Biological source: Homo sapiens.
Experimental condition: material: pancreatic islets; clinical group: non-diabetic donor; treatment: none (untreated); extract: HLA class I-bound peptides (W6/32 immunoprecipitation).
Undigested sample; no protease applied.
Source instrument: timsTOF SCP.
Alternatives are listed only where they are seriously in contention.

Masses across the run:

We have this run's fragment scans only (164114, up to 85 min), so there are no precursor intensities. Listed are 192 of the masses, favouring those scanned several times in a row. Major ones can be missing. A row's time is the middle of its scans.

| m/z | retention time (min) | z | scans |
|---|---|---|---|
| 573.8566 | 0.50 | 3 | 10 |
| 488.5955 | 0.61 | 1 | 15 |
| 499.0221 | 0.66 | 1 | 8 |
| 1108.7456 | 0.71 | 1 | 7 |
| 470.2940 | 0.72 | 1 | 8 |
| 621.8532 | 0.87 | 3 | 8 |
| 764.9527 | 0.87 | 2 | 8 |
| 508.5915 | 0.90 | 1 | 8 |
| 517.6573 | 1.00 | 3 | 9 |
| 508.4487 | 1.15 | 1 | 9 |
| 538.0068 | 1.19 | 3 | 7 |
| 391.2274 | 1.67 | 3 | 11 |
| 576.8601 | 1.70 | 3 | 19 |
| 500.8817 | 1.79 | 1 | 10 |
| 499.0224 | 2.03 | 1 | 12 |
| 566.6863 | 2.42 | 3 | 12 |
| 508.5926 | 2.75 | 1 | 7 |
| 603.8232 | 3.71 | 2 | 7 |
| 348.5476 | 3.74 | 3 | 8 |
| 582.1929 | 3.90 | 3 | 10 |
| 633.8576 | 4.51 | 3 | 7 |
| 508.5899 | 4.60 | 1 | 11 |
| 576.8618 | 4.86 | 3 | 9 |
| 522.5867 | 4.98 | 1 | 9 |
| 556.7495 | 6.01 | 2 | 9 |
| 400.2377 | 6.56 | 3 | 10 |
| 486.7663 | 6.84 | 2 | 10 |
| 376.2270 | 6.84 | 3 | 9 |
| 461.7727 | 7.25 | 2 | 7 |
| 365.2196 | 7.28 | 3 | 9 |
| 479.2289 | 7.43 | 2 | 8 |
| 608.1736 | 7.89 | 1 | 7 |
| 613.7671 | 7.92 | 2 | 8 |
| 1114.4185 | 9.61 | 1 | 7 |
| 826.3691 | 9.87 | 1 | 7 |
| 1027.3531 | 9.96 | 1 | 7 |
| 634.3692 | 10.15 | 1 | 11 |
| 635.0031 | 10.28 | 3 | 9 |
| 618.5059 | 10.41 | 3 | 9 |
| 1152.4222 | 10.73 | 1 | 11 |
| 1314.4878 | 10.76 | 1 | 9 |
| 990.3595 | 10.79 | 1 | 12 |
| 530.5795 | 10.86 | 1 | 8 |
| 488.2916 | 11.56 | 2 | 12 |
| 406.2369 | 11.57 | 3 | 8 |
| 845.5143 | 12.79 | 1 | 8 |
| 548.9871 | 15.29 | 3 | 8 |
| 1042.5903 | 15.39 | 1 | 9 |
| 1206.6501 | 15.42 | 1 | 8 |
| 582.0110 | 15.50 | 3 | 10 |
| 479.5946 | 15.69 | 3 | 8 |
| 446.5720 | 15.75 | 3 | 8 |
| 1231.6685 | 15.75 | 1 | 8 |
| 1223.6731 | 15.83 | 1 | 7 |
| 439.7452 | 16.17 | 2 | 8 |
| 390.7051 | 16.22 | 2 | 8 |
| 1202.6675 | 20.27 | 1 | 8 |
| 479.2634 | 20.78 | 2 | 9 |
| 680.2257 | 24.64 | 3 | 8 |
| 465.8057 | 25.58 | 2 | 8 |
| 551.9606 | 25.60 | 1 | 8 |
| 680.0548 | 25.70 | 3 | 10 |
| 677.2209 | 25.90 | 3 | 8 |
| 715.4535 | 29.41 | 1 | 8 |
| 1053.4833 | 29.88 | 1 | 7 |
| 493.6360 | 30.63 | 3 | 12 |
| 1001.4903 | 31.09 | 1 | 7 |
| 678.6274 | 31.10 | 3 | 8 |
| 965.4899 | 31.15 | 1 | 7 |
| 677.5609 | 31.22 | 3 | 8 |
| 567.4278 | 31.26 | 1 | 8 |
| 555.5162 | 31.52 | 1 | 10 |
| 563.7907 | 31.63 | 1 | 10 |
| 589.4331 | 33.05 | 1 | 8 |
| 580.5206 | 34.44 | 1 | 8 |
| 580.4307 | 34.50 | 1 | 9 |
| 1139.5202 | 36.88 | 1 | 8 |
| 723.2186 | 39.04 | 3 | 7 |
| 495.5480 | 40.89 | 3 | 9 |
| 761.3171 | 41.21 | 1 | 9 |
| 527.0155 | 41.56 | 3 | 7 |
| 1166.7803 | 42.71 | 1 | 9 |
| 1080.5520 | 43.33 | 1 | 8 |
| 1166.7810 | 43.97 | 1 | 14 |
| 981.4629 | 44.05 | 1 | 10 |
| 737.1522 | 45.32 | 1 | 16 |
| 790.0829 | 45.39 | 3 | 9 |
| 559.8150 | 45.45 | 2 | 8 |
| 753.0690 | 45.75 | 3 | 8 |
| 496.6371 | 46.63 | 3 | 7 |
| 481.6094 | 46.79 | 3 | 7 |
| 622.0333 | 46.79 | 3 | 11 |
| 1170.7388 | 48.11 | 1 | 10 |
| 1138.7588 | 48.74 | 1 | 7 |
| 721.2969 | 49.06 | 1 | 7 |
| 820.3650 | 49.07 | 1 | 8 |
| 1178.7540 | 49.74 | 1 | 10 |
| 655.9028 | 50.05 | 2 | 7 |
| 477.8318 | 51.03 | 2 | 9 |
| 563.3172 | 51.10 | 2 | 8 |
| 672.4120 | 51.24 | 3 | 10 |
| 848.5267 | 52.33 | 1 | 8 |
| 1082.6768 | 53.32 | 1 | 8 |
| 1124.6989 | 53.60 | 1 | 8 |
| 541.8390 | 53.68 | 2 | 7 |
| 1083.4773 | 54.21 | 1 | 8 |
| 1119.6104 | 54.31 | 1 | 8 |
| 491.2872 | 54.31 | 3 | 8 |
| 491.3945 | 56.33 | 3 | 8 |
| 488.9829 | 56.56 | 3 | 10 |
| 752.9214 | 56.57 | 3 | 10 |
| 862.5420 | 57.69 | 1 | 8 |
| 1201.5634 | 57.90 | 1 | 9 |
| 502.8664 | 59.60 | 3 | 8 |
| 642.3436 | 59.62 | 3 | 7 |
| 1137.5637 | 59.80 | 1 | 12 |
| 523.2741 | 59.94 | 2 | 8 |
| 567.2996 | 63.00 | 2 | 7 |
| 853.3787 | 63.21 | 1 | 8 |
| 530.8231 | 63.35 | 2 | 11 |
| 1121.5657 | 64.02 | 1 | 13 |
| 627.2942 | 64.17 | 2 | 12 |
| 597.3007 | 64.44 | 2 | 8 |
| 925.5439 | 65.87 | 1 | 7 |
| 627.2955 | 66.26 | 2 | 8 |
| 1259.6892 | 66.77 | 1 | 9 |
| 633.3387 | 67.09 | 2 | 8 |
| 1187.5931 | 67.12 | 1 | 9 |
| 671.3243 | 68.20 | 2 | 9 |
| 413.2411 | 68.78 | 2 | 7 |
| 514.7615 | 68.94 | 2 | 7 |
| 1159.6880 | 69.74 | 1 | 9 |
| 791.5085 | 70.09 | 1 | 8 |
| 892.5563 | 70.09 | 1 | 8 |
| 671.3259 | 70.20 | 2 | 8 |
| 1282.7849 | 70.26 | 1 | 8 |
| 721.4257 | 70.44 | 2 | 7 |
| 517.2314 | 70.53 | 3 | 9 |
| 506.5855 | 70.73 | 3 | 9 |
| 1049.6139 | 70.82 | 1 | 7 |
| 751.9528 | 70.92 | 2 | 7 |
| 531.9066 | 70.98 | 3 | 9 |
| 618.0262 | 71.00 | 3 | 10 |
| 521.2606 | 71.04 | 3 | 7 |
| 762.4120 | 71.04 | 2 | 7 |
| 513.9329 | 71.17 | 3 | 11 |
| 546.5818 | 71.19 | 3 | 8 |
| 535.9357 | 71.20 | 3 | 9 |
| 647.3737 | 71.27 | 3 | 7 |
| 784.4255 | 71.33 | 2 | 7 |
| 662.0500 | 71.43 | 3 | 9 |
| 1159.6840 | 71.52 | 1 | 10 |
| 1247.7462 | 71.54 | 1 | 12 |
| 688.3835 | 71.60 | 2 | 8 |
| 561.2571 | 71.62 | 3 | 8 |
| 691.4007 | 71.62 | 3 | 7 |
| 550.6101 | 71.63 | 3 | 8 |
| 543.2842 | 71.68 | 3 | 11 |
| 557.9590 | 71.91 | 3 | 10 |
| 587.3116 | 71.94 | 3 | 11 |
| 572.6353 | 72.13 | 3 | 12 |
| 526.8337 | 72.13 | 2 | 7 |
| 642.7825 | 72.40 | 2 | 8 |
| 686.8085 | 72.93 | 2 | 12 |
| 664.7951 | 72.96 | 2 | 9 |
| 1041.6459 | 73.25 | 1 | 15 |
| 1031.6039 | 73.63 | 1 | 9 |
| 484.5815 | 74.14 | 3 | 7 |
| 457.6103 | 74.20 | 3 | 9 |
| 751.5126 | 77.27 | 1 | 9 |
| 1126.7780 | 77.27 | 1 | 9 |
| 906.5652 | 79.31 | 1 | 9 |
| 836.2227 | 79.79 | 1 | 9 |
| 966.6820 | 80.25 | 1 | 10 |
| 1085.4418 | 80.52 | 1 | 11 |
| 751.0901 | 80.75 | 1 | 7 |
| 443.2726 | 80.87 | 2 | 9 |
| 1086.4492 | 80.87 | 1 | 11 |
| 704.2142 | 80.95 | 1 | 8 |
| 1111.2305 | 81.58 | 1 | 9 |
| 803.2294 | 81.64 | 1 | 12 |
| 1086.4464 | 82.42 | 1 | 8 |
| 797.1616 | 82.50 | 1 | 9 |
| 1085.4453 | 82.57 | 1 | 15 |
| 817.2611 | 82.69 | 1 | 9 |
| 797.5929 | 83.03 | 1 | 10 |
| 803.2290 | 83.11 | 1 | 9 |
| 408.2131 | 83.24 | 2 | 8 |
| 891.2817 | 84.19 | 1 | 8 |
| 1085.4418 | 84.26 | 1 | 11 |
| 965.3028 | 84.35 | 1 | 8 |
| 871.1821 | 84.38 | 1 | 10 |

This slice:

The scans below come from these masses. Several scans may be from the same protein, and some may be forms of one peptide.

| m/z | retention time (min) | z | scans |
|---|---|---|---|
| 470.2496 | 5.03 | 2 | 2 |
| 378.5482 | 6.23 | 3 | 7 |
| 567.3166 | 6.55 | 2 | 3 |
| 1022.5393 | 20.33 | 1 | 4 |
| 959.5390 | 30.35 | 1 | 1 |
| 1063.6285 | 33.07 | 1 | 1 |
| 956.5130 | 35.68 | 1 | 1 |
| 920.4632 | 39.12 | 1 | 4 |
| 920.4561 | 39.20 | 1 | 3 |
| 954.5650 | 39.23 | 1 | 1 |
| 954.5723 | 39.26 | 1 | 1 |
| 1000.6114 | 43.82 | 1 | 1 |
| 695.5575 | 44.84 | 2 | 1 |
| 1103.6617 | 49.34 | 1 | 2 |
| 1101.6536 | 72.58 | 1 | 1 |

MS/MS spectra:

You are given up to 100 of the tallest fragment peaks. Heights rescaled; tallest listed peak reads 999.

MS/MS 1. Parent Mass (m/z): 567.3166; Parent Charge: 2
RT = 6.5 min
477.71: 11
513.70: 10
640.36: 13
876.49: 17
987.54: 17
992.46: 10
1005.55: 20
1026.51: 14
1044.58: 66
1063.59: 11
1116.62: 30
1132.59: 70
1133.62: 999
Leading candidate: KEHVKWVHA
Assignment confidence: 0.90
Identified fragments: 640.36 y5 | 876.49 y7 | 987.54 y8-H2O | 1005.55 y8 | 1044.58 b8 | 1133.62 prec

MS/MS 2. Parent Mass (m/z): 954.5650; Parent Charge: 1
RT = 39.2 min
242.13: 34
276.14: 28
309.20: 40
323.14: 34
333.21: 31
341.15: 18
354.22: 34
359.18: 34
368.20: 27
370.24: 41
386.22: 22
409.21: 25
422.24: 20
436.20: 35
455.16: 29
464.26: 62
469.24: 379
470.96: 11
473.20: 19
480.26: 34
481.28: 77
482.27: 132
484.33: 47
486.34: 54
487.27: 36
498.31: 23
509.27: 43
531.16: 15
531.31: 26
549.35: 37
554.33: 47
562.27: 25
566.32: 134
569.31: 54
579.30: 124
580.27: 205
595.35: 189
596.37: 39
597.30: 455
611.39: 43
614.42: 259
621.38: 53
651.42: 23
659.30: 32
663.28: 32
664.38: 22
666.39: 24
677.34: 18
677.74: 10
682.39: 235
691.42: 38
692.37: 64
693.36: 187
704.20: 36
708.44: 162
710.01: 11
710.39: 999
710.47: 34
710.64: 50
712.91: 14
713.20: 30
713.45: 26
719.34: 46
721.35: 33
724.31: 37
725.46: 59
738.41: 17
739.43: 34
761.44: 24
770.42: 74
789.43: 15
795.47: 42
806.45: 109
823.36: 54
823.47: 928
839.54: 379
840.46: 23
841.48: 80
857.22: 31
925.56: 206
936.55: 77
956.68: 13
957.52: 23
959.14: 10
Leading candidate: DPQKQLII
Assignment confidence: 0.99
Identified fragments: 341.15 b3 | 354.22 int PQK | 370.24 int KQL | 469.24 b4 | 482.27 int PQKQ | 486.34 y4 | 498.31 int QKQL | 569.31 a5 | 579.30 b5-H2O | 580.27 b5-NH3 | 595.35 int PQKQL | 597.30 b5 | 614.42 y5 | 682.39 a6 | 692.37 b6-H2O | 693.36 b6-NH3 | 708.44 int PQKQLI | 710.39 b6 | 725.46 y6-NH3 | 795.47 a7 | 806.45 b7-NH3 | 823.47 b7 | 839.54 y7 | 936.55 prec-H2O

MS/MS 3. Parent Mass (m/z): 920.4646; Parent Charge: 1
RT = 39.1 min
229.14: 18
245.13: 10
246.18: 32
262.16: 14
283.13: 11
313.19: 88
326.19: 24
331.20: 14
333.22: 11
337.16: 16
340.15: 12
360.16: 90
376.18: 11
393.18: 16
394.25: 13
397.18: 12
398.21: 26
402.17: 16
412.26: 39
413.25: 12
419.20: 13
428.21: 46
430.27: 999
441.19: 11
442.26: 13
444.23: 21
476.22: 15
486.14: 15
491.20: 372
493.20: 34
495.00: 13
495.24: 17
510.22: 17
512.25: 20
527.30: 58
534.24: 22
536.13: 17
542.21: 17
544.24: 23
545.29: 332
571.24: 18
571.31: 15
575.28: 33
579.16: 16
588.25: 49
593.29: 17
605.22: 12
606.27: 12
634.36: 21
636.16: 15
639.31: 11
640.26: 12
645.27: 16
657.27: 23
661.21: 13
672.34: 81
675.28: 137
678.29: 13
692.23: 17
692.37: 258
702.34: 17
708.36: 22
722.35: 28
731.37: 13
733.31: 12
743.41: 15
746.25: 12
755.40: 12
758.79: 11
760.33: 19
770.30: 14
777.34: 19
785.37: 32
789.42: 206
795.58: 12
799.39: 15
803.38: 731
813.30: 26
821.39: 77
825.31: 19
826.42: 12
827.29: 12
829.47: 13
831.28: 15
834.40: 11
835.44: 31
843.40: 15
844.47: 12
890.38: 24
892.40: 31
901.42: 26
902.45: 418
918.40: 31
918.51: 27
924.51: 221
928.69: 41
Leading candidate: MPFDPSKV
Assignment confidence: 0.99
Identified fragments: 245.13 int PF | 246.18 y2 | 313.19 int PSK | 333.22 y3 | 360.16 int PFD | 412.26 y4-H2O | 413.25 y4-H2O M+1 | 428.21 int DPSK | 430.27 y4 | 491.20 b4 | 544.24 int PFDPS | 545.29 y5 | 588.25 b5 | 657.27 b6-H2O | 672.34 int PFDPSK | 675.28 b6 | 692.37 y6 | 785.37 b7-H2O | 789.42 y7 | 803.38 b7 | 902.45 prec-H2O

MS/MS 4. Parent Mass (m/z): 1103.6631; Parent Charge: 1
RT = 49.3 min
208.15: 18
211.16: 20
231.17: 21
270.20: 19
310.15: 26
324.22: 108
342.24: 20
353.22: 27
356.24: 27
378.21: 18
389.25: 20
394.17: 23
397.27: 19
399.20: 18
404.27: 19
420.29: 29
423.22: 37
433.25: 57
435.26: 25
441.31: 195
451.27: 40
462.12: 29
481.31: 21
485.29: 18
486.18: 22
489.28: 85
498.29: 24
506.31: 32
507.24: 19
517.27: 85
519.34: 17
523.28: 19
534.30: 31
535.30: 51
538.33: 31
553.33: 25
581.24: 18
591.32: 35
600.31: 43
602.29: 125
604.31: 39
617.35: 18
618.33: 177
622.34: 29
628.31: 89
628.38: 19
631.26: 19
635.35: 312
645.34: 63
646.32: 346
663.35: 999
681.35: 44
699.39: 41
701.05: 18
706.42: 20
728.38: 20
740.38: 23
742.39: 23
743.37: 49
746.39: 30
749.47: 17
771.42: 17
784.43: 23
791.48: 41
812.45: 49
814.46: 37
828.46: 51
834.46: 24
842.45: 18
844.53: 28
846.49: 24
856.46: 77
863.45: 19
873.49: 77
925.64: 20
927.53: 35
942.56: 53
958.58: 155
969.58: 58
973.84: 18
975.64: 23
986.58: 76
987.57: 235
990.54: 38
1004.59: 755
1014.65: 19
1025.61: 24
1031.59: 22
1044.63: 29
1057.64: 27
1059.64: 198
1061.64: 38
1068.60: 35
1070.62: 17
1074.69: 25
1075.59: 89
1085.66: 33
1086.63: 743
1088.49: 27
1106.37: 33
Leading candidate: RLYTEPLLV
Assignment confidence: 0.99
Identified fragments: 231.17 y2 | 270.20 b2 | 324.22 int PLL | 378.21 int LYT | 441.31 y4 | 506.31 a4 | 534.30 b4 | 635.35 a5 | 645.34 b5-H2O | 646.32 b5-NH3 | 663.35 b5 | 742.39 b6-H2O | 743.37 b6-NH3 | 834.46 y7 | 856.46 b7-NH3 | 873.49 b7 | 958.58 a8 | 986.58 b8 | 1086.63 prec-NH3

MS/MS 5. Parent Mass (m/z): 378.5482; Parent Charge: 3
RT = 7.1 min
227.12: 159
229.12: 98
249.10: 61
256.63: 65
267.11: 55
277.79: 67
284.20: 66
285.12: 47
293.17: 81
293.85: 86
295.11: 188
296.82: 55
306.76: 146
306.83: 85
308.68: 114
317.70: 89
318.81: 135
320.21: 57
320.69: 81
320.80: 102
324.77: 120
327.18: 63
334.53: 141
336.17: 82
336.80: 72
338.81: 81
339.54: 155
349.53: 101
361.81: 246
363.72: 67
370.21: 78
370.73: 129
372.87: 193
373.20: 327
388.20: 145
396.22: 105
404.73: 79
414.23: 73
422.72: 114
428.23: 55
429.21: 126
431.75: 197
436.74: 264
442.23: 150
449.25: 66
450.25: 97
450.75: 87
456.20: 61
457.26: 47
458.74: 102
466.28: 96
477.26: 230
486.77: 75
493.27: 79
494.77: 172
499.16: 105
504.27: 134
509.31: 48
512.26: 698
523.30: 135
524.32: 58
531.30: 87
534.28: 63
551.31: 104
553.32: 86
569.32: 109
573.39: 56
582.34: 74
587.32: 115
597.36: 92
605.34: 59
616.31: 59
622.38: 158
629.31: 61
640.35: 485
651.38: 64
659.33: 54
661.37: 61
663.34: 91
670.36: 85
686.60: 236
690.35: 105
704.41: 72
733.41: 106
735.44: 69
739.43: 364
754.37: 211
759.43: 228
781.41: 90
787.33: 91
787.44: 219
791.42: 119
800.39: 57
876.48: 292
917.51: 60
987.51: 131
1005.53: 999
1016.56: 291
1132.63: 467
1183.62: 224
Same neutral mass as scan 1, at another charge. Shared peaks include scan 1's y5, y7 and y8.
Leading candidate: KEHVKWVHA
Assignment confidence: 0.99
Identified fragments: 227.12 y2 | 256.63 y4^2 | 320.69 y5^2 | 370.21 y6^2 | 372.87 prec-NH3^3 | 396.22 b6-NH3^2 | 404.73 b6^2 | 477.26 b4-NH3 | 494.77 y8-NH3^2 | 512.26 y4 | 551.31 int HVKW | 605.34 b5-NH3 | 622.38 b5 | 640.35 y5 | 739.43 y6 | 791.42 b6-NH3 | 876.48 y7 | 987.51 y8-H2O | 1005.53 y8

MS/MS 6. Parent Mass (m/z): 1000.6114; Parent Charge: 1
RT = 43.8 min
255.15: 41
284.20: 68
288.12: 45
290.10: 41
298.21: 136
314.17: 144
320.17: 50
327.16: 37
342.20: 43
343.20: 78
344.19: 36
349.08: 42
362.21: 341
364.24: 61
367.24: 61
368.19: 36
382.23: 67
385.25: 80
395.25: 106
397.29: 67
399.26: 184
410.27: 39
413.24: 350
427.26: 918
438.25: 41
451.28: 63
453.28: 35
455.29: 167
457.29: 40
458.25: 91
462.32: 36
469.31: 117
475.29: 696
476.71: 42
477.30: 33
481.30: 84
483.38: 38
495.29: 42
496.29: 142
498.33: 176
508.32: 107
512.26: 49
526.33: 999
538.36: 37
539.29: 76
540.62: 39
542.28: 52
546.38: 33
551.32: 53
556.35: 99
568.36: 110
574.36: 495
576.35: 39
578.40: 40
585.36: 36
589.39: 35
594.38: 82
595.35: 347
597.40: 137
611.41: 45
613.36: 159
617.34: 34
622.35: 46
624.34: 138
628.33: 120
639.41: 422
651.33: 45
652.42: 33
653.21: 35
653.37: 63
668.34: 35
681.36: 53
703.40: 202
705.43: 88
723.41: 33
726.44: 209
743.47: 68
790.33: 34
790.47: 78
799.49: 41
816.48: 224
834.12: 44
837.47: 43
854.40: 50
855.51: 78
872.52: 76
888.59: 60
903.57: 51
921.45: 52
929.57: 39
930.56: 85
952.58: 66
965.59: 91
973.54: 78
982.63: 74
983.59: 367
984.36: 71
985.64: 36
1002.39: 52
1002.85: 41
Leading candidate: ALLEVLSQK
Assignment confidence: 0.99
Identified fragments: 298.21 b3 | 342.20 int LEV | 344.19 y3-H2O | 362.21 y3 | 399.26 a4 | 427.26 b4 | 455.29 int LLEV | 457.29 y4-H2O | 475.29 y4 | 498.33 a5 | 508.32 b5-H2O | 526.33 b5 | 574.36 y5 | 611.41 a6 | 639.41 b6 | 703.40 y6 | 726.44 b7 | 816.48 y7 | 837.47 b8-NH3 | 929.57 y8 | 983.59 prec-NH3

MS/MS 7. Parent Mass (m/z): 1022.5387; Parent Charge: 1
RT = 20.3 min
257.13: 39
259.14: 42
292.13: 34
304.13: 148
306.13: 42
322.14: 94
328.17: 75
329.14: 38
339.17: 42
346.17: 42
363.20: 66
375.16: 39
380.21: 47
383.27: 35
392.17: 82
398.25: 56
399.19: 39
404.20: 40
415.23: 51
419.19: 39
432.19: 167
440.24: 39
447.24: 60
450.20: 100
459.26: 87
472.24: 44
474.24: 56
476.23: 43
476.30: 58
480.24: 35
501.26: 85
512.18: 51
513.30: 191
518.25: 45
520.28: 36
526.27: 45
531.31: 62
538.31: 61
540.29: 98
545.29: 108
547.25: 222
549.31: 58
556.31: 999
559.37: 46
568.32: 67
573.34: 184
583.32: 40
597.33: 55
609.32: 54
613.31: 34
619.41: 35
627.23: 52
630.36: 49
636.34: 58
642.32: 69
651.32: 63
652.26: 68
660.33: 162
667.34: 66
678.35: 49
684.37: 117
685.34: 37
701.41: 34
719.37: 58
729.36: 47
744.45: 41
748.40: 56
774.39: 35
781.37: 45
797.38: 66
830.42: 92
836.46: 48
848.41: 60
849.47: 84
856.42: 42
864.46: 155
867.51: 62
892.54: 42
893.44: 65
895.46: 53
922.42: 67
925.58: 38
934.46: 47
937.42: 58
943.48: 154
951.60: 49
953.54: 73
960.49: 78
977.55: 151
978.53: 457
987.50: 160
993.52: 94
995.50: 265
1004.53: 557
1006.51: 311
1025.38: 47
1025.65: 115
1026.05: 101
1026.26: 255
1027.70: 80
Leading candidate: GTYQPLSTR
Assignment confidence: 0.99
Identified fragments: 322.14 b3 | 363.20 y3 | 432.19 b4-H2O | 450.20 b4 | 459.26 y4-NH3 | 476.30 y4 | 547.25 b5 | 556.31 y5-NH3 | 573.34 y5 | 642.32 b6-H2O | 660.33 b6 | 684.37 y6-NH3 | 701.41 y6 | 729.36 b7-H2O | 830.42 b8-H2O | 848.41 b8 | 864.46 y7 | 1004.53 prec-H2O

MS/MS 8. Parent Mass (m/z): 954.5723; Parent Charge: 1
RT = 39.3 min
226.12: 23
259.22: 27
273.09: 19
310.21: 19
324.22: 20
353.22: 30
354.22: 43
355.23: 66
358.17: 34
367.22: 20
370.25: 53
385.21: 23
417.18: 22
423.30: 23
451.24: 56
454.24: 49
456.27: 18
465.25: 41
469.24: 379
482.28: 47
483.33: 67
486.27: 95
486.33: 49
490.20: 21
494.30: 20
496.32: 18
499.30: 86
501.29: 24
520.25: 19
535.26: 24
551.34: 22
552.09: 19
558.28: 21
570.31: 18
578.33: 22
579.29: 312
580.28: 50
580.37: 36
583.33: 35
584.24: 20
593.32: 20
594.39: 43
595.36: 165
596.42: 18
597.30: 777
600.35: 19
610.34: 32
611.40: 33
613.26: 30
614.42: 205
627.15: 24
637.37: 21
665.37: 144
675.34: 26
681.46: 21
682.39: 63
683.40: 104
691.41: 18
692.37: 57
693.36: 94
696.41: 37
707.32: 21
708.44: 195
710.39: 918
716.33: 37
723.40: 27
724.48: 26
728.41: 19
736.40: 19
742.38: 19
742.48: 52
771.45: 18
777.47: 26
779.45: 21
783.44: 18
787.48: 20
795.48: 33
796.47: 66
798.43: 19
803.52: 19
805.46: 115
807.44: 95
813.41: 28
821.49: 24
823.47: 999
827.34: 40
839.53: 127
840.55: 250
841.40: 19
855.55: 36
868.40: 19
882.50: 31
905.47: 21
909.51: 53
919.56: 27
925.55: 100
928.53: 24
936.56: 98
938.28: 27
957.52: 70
Same precursor as scan 2 and at about the same time. Shared peaks include that scan's b4, b5, b6, b7, y4, y5 and y7.
Leading candidate: DPQKQLII
Assignment confidence: 0.99
Identified fragments: 226.12 int PQ | 355.23 int QLI | 370.25 int KQL | 469.24 b4 | 482.28 int PQKQ | 483.33 int KQLI | 486.33 y4 | 579.29 b5-H2O | 580.28 b5-NH3 | 595.36 int PQKQL | 597.30 b5 | 614.42 y5 | 682.39 a6 | 692.37 b6-H2O | 693.36 b6-NH3 | 708.44 int PQKQLI | 710.39 b6 | 742.48 y6 | 795.48 a7 | 805.46 b7-H2O | 823.47 b7 | 839.53 y7 | 936.56 prec-H2O

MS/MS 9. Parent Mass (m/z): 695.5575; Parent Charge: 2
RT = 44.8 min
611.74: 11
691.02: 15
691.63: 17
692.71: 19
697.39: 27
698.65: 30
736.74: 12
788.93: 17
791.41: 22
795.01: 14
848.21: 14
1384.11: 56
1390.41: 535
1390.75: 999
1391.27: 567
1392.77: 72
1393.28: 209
Leading candidate: no confident match

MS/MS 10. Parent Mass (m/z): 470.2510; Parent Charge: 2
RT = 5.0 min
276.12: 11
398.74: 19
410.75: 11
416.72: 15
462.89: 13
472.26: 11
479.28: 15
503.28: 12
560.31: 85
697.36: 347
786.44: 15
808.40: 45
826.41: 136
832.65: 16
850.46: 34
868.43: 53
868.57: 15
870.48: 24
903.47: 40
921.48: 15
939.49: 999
Leading candidate: LEHGKVGEA
Assignment confidence: 0.99
Identified fragments: 276.12 y3 | 416.72 b8-H2O^2 | 503.28 y5 | 560.31 y6 | 697.36 y7 | 808.40 y8-H2O | 826.41 y8 | 850.46 b8 | 939.49 prec

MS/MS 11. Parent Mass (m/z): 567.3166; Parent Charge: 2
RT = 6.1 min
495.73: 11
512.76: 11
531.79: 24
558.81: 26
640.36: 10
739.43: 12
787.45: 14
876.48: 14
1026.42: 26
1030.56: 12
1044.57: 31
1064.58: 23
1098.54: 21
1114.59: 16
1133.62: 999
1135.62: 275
The same precursor as scan 1 and at about the same time. Recurring here: scan 1's b8, y5 and y7.
Leading candidate: KEHVKWVHA
Assignment confidence: 0.90
Identified fragments: 558.81 prec-NH3^2 | 640.36 y5 | 739.43 y6 | 876.48 y7 | 1044.57 b8 | 1133.62 prec

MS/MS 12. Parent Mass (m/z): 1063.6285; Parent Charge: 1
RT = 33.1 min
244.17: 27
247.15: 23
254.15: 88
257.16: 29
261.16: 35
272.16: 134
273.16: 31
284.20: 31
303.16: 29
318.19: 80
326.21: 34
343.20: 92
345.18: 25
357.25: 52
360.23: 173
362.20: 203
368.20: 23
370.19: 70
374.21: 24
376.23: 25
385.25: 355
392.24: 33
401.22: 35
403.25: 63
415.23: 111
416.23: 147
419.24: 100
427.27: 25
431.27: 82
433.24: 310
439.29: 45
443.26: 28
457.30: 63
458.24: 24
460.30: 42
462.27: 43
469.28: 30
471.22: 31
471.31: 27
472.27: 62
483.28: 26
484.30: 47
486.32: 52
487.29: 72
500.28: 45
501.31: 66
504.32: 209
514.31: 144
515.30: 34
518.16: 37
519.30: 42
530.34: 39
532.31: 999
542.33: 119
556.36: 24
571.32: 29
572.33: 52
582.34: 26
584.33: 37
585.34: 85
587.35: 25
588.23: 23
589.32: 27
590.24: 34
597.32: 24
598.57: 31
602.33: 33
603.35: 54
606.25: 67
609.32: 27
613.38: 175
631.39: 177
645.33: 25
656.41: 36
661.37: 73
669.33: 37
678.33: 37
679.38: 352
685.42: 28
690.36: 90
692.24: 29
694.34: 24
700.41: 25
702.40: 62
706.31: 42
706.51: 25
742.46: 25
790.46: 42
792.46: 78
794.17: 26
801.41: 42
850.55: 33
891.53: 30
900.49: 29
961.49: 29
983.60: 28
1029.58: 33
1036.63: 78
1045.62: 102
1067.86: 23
Leading candidate: ATVIFVASQK
Assignment confidence: 0.99
Identified fragments: 247.15 int FV | 257.16 y2-H2O | 261.16 int IF | 272.16 b3 | 273.16 b3 M+1 | 318.19 int FVA | 357.25 a4 | 360.23 int VIF | 362.20 y3 | 385.25 b4 | 415.23 y4-H2O | 431.27 int IFVA | 433.24 y4 | 504.32 a5 | 514.31 b5-H2O | 532.31 b5 | 613.38 b6-H2O | 631.39 b6 | 661.37 y6-H2O | 679.38 y6 | 792.46 y7 | 891.53 y8 | 900.49 b9-NH3 | 1045.62 prec-H2O

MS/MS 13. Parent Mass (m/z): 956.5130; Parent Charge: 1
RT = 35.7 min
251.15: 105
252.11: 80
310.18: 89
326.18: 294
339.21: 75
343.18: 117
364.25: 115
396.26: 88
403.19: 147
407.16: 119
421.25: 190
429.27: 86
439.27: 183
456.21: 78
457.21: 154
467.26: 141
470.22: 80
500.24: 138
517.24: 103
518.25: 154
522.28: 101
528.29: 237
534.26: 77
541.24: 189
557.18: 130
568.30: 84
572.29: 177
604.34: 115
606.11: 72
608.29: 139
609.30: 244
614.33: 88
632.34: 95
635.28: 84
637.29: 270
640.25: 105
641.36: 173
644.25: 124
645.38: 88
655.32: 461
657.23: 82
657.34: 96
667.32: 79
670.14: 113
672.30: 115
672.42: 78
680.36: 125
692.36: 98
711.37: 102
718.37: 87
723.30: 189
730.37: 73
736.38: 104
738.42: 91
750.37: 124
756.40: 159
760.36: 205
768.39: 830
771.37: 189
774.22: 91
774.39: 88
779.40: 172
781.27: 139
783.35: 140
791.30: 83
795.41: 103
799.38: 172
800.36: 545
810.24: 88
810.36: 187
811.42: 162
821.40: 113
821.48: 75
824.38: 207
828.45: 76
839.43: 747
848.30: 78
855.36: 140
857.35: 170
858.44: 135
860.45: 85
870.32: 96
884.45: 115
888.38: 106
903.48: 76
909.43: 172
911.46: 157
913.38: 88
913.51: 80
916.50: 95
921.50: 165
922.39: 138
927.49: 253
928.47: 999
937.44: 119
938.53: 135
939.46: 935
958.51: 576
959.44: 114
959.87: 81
Leading candidate: SITSELHAV
Assignment confidence: 0.99
Identified fragments: 326.18 y3 | 421.25 y4-H2O | 439.27 y4 | 500.24 b5-H2O | 518.25 b5 | 568.30 y5 | 750.37 b7-H2O | 756.40 y7 | 768.39 b7 | 821.40 b8-H2O | 839.43 b8 | 939.46 prec-NH3

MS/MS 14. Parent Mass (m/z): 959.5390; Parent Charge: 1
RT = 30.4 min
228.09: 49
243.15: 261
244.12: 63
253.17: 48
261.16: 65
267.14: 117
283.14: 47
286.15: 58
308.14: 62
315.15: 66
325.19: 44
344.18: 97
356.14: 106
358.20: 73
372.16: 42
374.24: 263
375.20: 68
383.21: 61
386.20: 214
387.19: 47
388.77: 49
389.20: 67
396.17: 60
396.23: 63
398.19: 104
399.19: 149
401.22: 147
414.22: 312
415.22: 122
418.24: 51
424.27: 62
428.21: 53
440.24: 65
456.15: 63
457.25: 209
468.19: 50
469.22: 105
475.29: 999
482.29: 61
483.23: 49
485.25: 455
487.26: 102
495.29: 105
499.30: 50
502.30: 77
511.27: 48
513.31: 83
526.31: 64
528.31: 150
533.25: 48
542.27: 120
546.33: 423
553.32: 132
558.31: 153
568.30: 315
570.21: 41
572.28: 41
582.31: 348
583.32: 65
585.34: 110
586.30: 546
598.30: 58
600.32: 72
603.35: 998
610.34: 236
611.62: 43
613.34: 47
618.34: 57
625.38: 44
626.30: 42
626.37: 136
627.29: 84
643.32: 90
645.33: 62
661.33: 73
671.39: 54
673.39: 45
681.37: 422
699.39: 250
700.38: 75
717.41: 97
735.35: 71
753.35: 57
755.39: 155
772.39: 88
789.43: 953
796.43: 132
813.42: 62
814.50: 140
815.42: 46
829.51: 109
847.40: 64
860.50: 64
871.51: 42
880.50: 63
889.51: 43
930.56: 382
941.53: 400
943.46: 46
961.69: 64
Leading candidate: AVWGATLNK
Assignment confidence: 0.99
Identified fragments: 243.15 y2-H2O | 261.16 y2 | 286.15 int VW | 315.15 int WGA | 374.24 y3 | 414.22 b4 | 475.29 y4 | 485.25 b5 | 546.33 y5 | 558.31 a6 | 585.34 y6-H2O | 586.30 b6 | 603.35 y6 | 671.39 a7 | 681.37 b7-H2O | 699.39 b7 | 700.38 b7 M+1 | 772.39 y7-NH3 | 789.43 y7 | 813.42 b8 | 941.53 prec-H2O

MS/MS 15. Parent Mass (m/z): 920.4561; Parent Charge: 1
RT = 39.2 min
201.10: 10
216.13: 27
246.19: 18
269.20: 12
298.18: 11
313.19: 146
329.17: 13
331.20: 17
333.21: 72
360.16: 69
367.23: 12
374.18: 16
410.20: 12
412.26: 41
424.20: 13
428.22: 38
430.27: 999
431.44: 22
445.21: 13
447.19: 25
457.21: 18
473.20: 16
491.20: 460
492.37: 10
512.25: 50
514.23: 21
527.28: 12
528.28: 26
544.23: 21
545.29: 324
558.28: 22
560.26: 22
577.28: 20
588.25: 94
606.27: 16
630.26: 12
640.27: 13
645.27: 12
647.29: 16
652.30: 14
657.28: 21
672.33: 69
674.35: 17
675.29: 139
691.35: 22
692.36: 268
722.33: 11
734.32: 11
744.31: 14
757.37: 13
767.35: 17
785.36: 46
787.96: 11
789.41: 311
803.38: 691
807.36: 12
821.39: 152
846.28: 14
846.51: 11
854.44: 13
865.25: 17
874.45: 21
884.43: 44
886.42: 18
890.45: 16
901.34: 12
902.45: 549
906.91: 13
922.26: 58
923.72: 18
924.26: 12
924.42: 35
Same precursor as scan 3 and at about the same time. Recurring here: scan 3's b6, b7, y2, y3, y4, y5, y6 and y7.
Leading candidate: MPFDPSKV
Assignment confidence: 0.99
Identified fragments: 201.10 a2 | 216.13 int SK | 246.19 y2 | 313.19 int PSK | 333.21 y3 | 360.16 int PFD | 412.26 y4-H2O | 428.22 int DPSK | 430.27 y4 | 447.19 int FDPS | 457.21 int PFDP | 473.20 b4-H2O | 491.20 b4 | 527.28 y5-H2O | 545.29 y5 | 560.26 a5 | 588.25 b5 | 647.29 a6 | 657.28 b6-H2O | 672.33 int PFDPSK | 674.35 y6-H2O | 675.29 b6 | 692.36 y6 | 785.36 b7-H2O | 789.41 y7 | 803.38 b7 | 902.45 prec-H2O

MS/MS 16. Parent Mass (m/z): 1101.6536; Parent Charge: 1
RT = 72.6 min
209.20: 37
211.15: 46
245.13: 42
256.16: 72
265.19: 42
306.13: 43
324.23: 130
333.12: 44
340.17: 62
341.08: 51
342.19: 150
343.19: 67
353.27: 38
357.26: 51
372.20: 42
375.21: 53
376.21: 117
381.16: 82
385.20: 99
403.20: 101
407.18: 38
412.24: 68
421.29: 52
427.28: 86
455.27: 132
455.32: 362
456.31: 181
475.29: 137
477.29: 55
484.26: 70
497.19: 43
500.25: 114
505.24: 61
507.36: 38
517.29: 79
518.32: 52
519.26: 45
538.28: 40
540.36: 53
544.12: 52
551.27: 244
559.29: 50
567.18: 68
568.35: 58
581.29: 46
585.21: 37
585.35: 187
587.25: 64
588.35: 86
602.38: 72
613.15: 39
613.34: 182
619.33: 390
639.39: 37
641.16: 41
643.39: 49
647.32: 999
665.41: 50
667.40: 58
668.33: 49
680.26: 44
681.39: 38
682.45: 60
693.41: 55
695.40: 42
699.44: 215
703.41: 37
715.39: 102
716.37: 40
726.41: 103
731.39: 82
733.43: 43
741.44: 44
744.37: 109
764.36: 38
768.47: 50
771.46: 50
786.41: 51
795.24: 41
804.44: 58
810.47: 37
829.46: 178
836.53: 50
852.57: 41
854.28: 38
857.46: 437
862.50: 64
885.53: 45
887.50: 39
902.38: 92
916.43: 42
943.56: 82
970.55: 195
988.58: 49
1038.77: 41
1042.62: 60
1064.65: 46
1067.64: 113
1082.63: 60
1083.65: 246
Leading candidate: [-17.0265]-QKYPFPILI
Assignment confidence: 0.99
Identified fragments: 324.23 int PIL | 375.21 a3 | 403.20 b3 | 455.27 int PFPI | 455.32 y4 | 500.25 b4 | 505.24 int YPFP | 568.35 int PFPIL | 602.38 y5 | 619.33 a5 | 647.32 b5 | 699.44 y6 | 716.37 a6 | 744.37 b6 | 829.46 a7 | 857.46 b7 | 862.50 y7 | 970.55 b8

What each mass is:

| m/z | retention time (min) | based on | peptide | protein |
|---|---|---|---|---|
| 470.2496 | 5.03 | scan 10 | LEHGKVGEA | FLNB |
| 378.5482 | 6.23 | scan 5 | KEHVKWVHA | RECQL |
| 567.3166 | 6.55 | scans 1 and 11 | KEHVKWVHA | RECQL |
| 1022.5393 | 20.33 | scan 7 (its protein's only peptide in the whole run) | GTYQPLSTR | WDR46 (rests on one peptide) |
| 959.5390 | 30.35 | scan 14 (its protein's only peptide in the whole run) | AVWGATLNK | STRAP (rests on one peptide) |
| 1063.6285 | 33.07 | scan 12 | ATVIFVASQK | INTS7 |
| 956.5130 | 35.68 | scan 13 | SITSELHAV | RECQL |
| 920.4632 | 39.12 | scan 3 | MPFDPSKV | FLNB |
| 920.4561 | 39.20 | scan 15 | MPFDPSKV | FLNB |
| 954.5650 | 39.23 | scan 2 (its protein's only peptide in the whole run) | DPQKQLII | ACP1 (rests on one peptide) |
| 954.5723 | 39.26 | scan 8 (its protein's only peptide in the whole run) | DPQKQLII | ACP1 (rests on one peptide) |
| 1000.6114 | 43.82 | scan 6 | ALLEVLSQK | FLNB (or a close relative) |
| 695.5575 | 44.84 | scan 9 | no label | - |
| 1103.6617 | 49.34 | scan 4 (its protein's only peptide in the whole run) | RLYTEPLLV | PIGT (rests on one peptide) |
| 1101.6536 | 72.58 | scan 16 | [-17.0265]-QKYPFPILI | INTS7 |

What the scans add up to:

- Scans 1, 5, 11 and 13: 2 peptides of ATP-dependent DNA helicase Q1 (RECQL, P46063). These scans cover residues 13-21 and 167-175 of its 649 residues.
- Scans 3, 6, 10 and 15: 3 peptides of Filamin-B (FLNB, O75369). These scans cover residues 52-60, 1129-1136 and 1143-1151 of its 2602 residues. 1 of the peptides could also come from a close relative.
- Scans 12 and 16: 2 peptides of Integrator complex subunit 7 (INTS7, Q9NVH2). These scans cover residues 53-61 and 494-503 of its 962 residues.